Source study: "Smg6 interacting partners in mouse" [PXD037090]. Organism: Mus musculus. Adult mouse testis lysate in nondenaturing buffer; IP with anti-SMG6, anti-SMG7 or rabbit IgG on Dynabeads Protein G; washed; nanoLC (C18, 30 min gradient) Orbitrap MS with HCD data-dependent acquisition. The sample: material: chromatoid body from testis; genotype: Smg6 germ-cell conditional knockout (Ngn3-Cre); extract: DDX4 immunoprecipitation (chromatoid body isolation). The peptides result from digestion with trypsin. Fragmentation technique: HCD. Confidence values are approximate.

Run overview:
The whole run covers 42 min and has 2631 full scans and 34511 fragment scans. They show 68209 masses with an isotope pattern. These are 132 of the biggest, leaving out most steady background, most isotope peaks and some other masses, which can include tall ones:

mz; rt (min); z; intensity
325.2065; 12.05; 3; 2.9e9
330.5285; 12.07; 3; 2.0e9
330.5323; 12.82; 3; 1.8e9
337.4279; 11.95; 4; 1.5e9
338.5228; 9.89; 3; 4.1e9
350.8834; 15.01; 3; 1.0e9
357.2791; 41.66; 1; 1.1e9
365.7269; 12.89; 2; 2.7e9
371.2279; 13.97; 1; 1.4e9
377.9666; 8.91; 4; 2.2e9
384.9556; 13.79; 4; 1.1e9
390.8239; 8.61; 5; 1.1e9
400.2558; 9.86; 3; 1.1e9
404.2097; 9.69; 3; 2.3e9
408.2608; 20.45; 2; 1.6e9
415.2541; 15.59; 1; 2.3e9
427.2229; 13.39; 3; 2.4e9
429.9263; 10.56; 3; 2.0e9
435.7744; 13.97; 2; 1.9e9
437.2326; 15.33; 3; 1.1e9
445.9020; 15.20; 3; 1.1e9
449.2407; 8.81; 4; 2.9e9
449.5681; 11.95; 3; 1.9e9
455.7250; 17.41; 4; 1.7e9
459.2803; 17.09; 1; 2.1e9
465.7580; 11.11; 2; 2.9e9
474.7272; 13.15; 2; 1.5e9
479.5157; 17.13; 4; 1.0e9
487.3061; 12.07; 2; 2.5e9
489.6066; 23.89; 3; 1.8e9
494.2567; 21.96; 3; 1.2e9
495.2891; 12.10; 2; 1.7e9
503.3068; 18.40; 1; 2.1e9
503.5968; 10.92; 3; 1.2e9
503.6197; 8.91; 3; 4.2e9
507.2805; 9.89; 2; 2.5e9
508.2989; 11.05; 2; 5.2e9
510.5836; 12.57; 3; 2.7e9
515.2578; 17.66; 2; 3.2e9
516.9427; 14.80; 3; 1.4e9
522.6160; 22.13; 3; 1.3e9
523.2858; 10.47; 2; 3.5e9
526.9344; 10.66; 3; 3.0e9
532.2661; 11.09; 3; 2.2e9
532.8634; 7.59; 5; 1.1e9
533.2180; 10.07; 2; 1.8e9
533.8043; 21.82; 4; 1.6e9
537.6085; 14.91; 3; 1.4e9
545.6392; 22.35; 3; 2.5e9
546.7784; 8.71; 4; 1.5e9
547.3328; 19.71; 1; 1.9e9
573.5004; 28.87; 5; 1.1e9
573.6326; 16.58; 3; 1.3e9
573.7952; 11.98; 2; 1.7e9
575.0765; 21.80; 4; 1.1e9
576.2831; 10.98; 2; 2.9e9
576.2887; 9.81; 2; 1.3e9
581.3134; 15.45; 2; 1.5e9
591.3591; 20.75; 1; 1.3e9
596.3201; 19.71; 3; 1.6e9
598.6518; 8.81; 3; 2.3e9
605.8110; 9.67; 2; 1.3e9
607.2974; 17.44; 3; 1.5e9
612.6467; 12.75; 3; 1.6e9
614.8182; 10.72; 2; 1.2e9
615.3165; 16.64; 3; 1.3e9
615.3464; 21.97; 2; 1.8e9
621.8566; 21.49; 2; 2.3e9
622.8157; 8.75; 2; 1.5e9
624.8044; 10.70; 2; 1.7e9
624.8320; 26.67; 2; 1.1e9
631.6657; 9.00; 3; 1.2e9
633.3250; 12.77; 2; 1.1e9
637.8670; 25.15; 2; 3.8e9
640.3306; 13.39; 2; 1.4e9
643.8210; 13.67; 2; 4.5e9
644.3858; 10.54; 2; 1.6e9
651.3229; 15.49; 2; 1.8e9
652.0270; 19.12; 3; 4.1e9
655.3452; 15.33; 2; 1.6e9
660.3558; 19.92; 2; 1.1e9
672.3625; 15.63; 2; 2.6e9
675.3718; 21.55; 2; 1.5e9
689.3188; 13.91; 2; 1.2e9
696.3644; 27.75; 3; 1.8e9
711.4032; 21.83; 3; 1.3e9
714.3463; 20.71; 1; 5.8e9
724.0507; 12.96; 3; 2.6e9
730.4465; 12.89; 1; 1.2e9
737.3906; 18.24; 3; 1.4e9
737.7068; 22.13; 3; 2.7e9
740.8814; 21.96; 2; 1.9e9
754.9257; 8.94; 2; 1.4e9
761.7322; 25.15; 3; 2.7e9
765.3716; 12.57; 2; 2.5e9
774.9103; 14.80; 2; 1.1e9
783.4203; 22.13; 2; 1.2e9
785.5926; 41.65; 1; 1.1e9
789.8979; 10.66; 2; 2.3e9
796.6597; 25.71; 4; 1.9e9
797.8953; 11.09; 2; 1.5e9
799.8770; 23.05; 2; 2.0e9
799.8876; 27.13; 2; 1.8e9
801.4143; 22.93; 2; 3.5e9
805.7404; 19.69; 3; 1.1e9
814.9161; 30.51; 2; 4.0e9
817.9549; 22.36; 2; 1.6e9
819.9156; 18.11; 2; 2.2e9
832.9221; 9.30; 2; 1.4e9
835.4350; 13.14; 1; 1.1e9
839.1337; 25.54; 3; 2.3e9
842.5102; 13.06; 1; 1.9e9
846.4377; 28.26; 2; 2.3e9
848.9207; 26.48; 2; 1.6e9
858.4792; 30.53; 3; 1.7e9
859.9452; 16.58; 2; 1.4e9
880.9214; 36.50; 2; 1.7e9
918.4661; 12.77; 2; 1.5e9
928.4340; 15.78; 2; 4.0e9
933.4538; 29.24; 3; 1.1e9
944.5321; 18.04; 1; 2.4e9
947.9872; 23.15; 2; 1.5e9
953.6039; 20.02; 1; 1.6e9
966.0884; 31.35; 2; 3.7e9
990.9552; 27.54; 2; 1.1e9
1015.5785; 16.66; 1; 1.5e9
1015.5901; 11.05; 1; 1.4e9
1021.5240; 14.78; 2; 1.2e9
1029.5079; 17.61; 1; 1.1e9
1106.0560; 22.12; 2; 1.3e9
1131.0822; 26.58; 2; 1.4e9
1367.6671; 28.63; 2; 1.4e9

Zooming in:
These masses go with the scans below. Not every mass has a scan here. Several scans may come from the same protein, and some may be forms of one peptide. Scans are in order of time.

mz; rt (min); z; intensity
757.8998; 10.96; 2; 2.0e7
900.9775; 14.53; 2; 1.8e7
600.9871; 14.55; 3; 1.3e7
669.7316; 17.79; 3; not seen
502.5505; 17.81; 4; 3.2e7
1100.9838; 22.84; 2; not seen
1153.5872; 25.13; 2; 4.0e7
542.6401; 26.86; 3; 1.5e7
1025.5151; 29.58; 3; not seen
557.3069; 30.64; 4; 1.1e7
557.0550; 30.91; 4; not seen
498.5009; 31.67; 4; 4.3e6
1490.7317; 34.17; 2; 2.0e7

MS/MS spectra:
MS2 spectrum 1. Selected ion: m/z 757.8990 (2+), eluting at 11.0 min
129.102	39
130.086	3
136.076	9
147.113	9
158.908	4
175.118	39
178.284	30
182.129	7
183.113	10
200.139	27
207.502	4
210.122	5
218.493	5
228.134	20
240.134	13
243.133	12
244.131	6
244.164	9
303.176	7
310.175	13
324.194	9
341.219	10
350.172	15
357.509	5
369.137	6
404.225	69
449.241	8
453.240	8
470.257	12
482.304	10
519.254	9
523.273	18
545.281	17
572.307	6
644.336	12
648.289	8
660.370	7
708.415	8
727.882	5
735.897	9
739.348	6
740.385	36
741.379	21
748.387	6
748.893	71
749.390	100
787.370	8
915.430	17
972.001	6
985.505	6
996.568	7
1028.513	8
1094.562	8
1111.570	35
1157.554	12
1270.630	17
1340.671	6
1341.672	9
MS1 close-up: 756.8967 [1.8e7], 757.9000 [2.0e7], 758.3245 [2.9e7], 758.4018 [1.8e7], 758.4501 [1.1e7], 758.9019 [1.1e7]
Proposed sequence: QVLEIQREDTQR
Estimated probability: 0.99
Source protein: Lipase maturation factor 1 (Lmf1, Q3U3R4)
Ions assigned: 749.390: prec-NH3++, 748.893: prec-H2O++, 404.225: y3, 175.118: y1, 1111.570: b9, 200.139: a2, 228.134: b2, 523.273: y8++, 1270.630: y10-NH3, 915.430: y7-NH3, 1157.554: y9-NH3, 243.133: internal LE, 644.336: y10++, 470.257: b4, 341.219: b3, 1341.672: b11 13C, 324.194: b3-NH3, 519.254: y4, 1028.513: y8-NH3, 787.370: y6-NH3, 648.289: y5, 453.240: b4-NH3, 1094.562: b9-NH3, 303.176: y2, 1340.671: b11, 210.122: b2-H2O

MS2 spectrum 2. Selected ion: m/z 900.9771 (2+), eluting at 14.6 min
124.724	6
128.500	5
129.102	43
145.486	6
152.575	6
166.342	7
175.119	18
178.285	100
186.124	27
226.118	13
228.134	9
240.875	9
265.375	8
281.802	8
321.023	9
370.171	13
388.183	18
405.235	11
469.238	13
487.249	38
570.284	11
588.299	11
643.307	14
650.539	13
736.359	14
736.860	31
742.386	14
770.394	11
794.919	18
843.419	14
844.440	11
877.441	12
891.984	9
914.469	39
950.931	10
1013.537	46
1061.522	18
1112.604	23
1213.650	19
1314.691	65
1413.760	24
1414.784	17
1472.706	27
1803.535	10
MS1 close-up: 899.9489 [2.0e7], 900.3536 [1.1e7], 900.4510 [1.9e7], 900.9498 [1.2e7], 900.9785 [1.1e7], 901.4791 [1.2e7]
Proposed sequence: DSGKVTTVVATVGQGPER
Estimated probability: 0.99
Source protein: Glycogen synthase kinase-3 alpha (Gsk3a, Q2NL51)
Ions assigned: 1314.691: y13, 1013.537: y10, 914.469: y9, 487.249: b5, 186.124: internal GK, 1413.760: y14, 1112.604: y11, 1213.650: y12, 175.119: y1, 388.183: b4, 643.307: y6, 742.386: y7, 843.419: y8, 469.238: b5-H2O, 370.171: b4-H2O, 770.394: b8-H2O, 588.299: b6, 570.284: b6-H2O

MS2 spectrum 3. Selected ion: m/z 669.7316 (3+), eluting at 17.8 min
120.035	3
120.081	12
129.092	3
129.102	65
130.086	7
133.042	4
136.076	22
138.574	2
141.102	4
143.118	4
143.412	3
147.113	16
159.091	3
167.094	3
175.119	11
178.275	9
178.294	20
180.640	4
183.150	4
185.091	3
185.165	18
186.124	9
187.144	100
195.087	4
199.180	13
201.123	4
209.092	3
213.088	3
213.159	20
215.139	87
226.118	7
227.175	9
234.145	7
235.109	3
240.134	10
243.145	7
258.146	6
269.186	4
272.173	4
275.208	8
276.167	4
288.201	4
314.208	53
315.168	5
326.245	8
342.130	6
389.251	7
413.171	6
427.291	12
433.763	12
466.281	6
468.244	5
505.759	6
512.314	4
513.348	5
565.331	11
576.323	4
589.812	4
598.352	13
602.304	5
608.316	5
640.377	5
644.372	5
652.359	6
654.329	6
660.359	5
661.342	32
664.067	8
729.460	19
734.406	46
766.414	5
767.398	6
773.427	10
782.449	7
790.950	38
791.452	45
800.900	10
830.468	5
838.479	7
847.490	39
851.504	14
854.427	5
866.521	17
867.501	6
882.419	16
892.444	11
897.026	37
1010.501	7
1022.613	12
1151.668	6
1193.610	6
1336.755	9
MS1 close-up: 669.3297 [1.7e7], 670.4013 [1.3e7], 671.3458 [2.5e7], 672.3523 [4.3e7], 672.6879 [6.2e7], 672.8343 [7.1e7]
Proposed sequence: TLVLLMGKEGVHGGLINKK
Estimated probability: 0.99
Source protein: Profilin-1 (Pfn1, P62962)
Ions assigned: 187.144: a2, 215.139: b2, 129.102: y1-H2O, 314.208: b3, 734.406: y14++, 791.452: y15++ 13C, 847.490: y16++, 790.950: y15++, 897.026: y17++, 213.159: internal LV, 729.460: y7, 185.165: internal LV-CO, 866.521: y8, 147.113: y1, 199.180: internal LL-CO, 598.352: y17+++, 433.763: y8++, 1022.613: y10, 427.291: b4, 565.331: y16+++, 240.134: internal KE-H2O, 186.124: internal GK, 227.175: internal LL, 275.208: y2, 326.245: internal LVL, 130.086: y1-NH3, 838.479: y16-H2O++, 243.145: internal NK, 389.251: y3, 258.146: internal KE, 640.377: y12++, 315.168: internal GKE, 195.087: internal HG, 576.323: y11++, 167.094: internal HG-CO

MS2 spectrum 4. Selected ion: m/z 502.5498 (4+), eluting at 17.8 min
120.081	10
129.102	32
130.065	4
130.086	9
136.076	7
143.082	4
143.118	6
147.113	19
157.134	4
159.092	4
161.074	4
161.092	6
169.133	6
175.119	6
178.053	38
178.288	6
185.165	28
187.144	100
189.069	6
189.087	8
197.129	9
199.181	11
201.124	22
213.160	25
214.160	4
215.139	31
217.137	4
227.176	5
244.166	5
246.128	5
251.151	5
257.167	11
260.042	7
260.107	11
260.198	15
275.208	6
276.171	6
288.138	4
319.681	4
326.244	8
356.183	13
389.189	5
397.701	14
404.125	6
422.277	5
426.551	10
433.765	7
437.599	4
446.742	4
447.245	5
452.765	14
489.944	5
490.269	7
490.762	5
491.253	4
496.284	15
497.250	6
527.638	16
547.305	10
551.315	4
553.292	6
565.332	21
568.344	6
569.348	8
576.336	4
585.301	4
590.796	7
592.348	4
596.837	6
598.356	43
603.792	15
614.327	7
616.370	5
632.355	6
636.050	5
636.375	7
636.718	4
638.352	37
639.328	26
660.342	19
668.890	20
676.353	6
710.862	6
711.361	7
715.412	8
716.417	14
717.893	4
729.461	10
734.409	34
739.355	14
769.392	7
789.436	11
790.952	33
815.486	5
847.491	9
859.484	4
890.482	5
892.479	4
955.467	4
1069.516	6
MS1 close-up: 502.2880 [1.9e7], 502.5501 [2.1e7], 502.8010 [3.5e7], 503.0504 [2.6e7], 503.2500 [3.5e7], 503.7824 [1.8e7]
The same neutral mass as scan 3, at another charge and at about the same time. Shared peaks include scan 3's y7, y8++, y11++, y14++, y15++, y16++, y16+++ and y17+++.
Proposed sequence: TLVLLMGKEGVHGGLINKK
Estimated probability: 0.99
Source protein: Profilin-1 (Pfn1, P62962)
Ions assigned: 187.144: a2, 598.356: y17+++, 734.409: y14++, 790.952: y15++, 129.102: y1-H2O, 215.139: b2, 565.332: y16+++, 668.890: y13++, 147.113: y1, 527.638: y15+++, 729.461: y7, 847.491: y16++, 130.086: y1-NH3, 197.129: b2-H2O, 326.244: internal LVL, 433.765: y8++, 275.208: y2, 489.944: y14+++, 636.050: y18+++, 576.336: y11++

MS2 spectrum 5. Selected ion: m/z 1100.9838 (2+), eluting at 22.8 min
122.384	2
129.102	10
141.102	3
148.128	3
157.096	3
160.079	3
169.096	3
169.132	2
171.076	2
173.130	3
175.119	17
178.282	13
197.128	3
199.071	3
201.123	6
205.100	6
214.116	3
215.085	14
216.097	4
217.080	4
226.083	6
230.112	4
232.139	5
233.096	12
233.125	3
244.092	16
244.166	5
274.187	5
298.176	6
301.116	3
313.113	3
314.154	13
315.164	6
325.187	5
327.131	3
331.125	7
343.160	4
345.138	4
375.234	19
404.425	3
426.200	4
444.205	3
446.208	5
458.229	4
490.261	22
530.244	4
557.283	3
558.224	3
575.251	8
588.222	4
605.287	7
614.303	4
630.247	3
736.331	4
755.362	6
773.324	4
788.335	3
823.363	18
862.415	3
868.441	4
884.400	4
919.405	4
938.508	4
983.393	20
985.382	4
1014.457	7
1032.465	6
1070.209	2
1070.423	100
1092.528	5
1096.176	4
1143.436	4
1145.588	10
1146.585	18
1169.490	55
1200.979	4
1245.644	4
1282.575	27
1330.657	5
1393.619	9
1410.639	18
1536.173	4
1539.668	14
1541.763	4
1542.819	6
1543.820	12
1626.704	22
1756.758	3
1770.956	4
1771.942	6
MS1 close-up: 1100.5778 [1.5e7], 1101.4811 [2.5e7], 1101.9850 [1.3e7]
Proposed sequence: MTVNESEQLVSC(+57.02)SMDDTVR
Estimated probability: 0.99
Source protein: WD repeat-containing protein 1 (Wdr1, O88342)
Ions assigned: 1070.423: y9, 1169.490: y10, 1282.575: y11, 490.261: y4, 1626.704: y14, 983.393: y8, 375.234: y3, 823.363: y7, 1410.639: y12, 175.119: y1, 244.092: internal NE, 215.085: b2-H2O, 1539.668: y13, 314.154: b3-H2O, 233.096: b2, 1393.619: y12-NH3, 575.251: b5, 331.125: internal NES, 605.287: y5, 1014.457: b9-H2O, 201.123: internal TV, 1032.465: b9, 315.164: internal TVN, 226.083: internal NE-H2O, 205.100: a2, 446.208: b4, 274.187: y2, 216.097: internal NE-CO, 217.080: internal ES, 343.160: internal VNE, 736.331: y6, 345.138: internal SEQ, 173.130: internal TV-CO, 199.071: internal ES-H2O, 327.131: internal SEQ-H2O, 558.224: b5-NH3, 313.113: internal NES-H2O, 444.205: internal TVNE

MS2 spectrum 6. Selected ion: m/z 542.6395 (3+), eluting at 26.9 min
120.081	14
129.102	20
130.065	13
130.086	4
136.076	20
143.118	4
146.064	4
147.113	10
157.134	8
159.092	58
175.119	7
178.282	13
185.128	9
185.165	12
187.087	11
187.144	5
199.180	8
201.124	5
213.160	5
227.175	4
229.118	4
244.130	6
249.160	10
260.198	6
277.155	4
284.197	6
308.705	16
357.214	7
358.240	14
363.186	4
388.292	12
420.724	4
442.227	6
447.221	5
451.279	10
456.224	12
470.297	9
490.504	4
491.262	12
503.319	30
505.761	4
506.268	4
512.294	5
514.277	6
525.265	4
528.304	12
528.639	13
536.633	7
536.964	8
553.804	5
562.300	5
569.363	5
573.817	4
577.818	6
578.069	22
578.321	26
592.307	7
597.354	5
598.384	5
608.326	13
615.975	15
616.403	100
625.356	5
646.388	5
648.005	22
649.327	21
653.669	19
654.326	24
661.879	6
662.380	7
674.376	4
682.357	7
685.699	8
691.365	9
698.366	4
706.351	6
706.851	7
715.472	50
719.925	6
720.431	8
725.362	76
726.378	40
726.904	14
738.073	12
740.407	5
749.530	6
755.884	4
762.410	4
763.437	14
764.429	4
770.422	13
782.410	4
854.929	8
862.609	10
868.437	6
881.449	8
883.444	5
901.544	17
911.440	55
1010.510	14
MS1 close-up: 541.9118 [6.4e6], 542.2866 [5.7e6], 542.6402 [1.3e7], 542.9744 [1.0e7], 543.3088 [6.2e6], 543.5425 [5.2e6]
Proposed sequence: no reliable match

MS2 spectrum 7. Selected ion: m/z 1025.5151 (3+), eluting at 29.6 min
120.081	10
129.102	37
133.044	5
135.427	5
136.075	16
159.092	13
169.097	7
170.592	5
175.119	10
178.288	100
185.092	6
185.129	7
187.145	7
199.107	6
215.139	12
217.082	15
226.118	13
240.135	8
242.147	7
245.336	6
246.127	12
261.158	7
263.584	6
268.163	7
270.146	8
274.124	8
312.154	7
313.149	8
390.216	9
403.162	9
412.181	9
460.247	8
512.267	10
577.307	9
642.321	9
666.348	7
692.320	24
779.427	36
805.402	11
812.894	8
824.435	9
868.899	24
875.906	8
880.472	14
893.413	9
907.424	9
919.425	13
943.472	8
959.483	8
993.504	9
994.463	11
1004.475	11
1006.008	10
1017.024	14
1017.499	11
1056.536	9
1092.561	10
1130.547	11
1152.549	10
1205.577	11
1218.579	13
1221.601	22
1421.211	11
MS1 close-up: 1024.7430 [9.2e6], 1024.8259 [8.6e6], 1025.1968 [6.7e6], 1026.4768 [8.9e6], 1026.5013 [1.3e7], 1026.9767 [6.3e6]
Proposed sequence: unassigned

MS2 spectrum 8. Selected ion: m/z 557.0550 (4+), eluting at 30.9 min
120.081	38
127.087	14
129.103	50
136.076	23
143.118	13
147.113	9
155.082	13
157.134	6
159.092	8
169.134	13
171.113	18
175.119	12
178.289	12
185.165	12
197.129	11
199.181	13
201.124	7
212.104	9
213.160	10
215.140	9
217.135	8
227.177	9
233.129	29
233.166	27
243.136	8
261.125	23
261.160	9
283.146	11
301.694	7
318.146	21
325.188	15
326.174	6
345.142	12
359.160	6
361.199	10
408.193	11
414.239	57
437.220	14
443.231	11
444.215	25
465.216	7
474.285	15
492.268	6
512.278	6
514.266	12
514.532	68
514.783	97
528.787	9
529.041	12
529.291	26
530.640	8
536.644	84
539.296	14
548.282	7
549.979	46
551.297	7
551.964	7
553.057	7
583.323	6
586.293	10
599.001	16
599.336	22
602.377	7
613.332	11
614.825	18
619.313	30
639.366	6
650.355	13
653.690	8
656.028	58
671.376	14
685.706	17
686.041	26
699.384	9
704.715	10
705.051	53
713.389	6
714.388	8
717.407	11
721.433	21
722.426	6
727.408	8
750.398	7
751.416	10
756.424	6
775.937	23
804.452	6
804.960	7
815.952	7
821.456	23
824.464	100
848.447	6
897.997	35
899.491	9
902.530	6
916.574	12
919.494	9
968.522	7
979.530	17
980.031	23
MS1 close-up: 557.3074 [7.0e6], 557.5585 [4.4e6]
Proposed sequence: IGPYFPPLRLEDLKEYFK
Estimated probability: 0.99
Source protein: Lipase maturation factor 1 (Lmf1, Q3U3R4)
Ions assigned: 824.464: y13++, 514.783: y16++++ 13C, 514.532: y16++++, 414.239: y6++, 129.103: y1-H2O, 549.979: y13+++, 120.081: Imm-F, 897.997: y14++, 686.041: y16+++ 13C, 529.291: y17++++ 13C2, 136.076: Imm-Y, 980.031: y15++ 13C, 775.937: y12++, 599.336: y14+++ 13C, 318.146: internal GPY, 171.113: b2, 685.706: y16+++, 979.530: y15++, 599.001: y14+++, 143.118: a2, 529.041: y17++++ 13C, 514.266: internal RLED, 408.193: internal PYF, 586.293: y4, 704.715: y17+++, 147.113: y1, 528.787: y17++++, 727.408: y11++, 714.388: y5, 465.216: internal GPYF, 815.952: y13-NH3++, 756.424: b13++

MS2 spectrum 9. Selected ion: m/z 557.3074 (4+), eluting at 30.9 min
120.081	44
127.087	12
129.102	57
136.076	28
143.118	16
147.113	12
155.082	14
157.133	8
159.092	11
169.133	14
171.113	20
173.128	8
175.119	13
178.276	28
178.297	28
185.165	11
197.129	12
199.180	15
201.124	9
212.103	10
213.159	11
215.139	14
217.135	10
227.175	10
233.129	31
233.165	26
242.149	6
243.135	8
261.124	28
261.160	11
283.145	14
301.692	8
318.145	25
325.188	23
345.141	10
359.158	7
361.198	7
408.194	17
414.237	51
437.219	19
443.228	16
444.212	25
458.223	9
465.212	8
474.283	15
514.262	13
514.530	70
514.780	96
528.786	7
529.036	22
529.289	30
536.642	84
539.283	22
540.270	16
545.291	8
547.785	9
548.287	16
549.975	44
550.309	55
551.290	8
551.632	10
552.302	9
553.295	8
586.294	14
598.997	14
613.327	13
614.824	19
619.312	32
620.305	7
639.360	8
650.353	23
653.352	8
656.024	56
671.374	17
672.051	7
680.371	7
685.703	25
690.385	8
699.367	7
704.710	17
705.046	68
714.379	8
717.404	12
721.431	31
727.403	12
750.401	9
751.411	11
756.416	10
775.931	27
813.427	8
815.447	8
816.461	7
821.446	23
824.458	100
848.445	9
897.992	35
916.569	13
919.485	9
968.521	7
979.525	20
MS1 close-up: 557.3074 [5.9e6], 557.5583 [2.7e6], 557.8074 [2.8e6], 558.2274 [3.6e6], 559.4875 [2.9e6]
Proposed sequence: IGPYFPPLRLEDLKEYFK via the M+1 peak
Estimated probability: 0.99
Source protein: Lipase maturation factor 1 (Lmf1, Q3U3R4)
Ions assigned: 824.458: y13++, 514.780: y16++++ 13C, 514.530: y16++++, 705.046: y17+++ 13C, 129.102: y1-H2O, 550.309: y13+++ 13C, 414.237: y6++, 549.975: y13+++, 120.081: Imm-F, 897.992: y14++, 529.289: y17++++ 13C2, 136.076: Imm-Y, 775.931: y12++, 685.703: y16+++, 318.145: internal GPY, 529.036: y17++++ 13C, 979.525: y15++, 171.113: b2, 704.710: y17+++, 408.194: internal PYF, 143.118: a2, 598.997: y14+++, 514.262: internal RLED, 727.403: y11++, 147.113: y1, 756.416: b13++, 815.447: y13-H2O++, 653.352: y15+++, 714.379: y5, 465.212: internal GPYF, 528.786: y17++++

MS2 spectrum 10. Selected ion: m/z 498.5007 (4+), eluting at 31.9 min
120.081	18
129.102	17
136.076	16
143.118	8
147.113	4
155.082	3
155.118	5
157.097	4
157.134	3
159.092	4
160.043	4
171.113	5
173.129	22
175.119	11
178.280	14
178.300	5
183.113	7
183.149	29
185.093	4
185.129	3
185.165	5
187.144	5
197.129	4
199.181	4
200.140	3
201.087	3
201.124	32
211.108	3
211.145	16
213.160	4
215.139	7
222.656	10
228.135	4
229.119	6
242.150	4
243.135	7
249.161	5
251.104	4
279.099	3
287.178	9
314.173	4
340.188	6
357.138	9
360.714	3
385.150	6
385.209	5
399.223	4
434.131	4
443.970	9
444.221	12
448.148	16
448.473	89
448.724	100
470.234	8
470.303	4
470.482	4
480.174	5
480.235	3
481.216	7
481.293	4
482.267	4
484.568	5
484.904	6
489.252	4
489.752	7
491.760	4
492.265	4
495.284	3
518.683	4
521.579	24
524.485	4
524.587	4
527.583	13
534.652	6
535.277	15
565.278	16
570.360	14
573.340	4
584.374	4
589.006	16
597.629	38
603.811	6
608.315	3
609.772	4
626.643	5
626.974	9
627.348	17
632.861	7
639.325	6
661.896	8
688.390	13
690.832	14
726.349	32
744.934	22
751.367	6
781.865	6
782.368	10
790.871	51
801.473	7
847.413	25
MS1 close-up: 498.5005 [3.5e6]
Proposed sequence: LSPLEACAHSFFDELRR
Estimated probability: 0.99
Source protein: Glycogen synthase kinase-3 alpha (Gsk3a, Q2NL51)
Ions assigned: 448.724: y15++++ 13C, 448.473: y15++++, 790.871: y13++, 597.629: y15+++, 726.349: y12++, 201.124: b2, 847.413: y14++, 173.129: a2, 120.081: Imm-F, 565.278: y14+++, 535.277: y8++, 690.832: y11++, 527.583: y13+++, 175.119: y1, 782.368: y13-H2O++ 13C, 222.656: y3++, 287.178: y4++, 626.974: y16+++ 13C, 470.234: y16++++, 183.113: b2-H2O, 639.325: y10++, 340.188: internal PLE, 484.904: y12+++ 13C, 603.811: y9++, 781.865: y13-H2O++, 626.643: y16+++, 484.568: y12+++, 492.265: y7++ 13C, 470.482: y16++++ 13C, 314.173: internal LEA, 491.760: y7++

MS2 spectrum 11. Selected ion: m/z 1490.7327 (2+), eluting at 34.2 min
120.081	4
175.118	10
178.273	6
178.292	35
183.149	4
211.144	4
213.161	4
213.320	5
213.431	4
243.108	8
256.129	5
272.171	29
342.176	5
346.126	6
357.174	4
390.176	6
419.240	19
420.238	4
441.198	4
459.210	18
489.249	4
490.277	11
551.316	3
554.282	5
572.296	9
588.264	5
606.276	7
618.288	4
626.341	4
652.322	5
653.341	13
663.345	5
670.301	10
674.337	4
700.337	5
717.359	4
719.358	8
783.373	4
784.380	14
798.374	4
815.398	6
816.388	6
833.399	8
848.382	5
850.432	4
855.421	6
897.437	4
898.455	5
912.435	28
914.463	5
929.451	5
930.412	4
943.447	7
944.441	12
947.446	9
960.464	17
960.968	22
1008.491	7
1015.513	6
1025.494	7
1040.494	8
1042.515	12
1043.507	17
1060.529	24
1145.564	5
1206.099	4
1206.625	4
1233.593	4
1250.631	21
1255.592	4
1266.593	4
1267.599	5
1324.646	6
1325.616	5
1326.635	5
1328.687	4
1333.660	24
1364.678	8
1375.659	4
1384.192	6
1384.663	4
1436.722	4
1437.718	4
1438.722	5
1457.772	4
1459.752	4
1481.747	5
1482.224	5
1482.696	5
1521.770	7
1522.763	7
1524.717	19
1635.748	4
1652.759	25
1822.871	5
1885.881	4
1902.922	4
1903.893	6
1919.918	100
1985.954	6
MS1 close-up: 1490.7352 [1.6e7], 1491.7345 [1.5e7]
Proposed sequence: LTEDLFNQVPGIQC(+57.02)NPLQGAMYAFPR via the M+1 peak
Estimated probability: 0.99
Source protein: Alanine aminotransferase 2 (Gpt2, Q8BGT5)
Ions assigned: 1919.918: y17, 272.171: y2, 912.435: y8, 1652.759: y14, 1060.529: b9, 960.968: y17++ 13C, 1250.631: y11, 1524.717: y13, 419.240: y3, 459.210: b4, 1043.507: b9-NH3, 960.464: y17++, 784.380: y6, 653.341: y5, 1042.515: b9-H2O, 944.441: b8-NH3, 490.277: y4, 175.118: y1, 670.301: internal PGIQC(+57.02)N, 572.296: b5, 833.399: b7, 719.358: b6, 1364.678: y12, 243.108: internal NQ, 1040.494: y9, 943.447: b8-H2O, 815.398: b7-H2O, 390.176: internal FNQ, 855.421: y7, 346.126: internal TED, 1822.871: y16, 554.282: b5-H2O, 342.176: internal NQV, 1438.722: b13-NH3, 1635.748: y14-NH3, 1437.718: b13-H2O, 441.198: b4-H2O, 183.149: internal PL-CO, 1233.593: y11-NH3, 211.144: internal PL, 120.081: Imm-F

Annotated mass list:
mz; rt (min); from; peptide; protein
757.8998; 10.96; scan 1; QVLEIQREDTQR; Lmf1
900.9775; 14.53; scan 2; DSGKVTTVVATVGQGPER; Gsk3a
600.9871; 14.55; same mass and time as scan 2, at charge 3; DSGKVTTVVATVGQGPER; Gsk3a
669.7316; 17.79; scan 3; TLVLLMGKEGVHGGLINKK; Pfn1
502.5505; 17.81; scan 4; TLVLLMGKEGVHGGLINKK; Pfn1
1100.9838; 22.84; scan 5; MTVNESEQLVSC(+57.02)SMDDTVR; Wdr1
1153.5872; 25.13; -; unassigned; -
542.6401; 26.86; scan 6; unassigned; -
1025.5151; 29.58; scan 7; unassigned; -
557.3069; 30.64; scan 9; IGPYFPPLRLEDLKEYFK via the M+1 peak; Lmf1
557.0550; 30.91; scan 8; IGPYFPPLRLEDLKEYFK; Lmf1
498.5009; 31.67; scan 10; LSPLEACAHSFFDELRR; Gsk3a
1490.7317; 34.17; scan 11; LTEDLFNQVPGIQC(+57.02)NPLQGAMYAFPR via the M+1 peak; Gpt2

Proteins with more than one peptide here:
- Scans 1, 8 and 9: 2 peptides of Lipase maturation factor 1 (Lmf1, Q3U3R4). These scans cover residues 342-353 and 542-559 of its 574 residues.
- Scans 2 and 10: 2 peptides of Glycogen synthase kinase-3 alpha (Gsk3a, Q2NL51). These scans cover residues 96-113 and 393-409 of its 490 residues.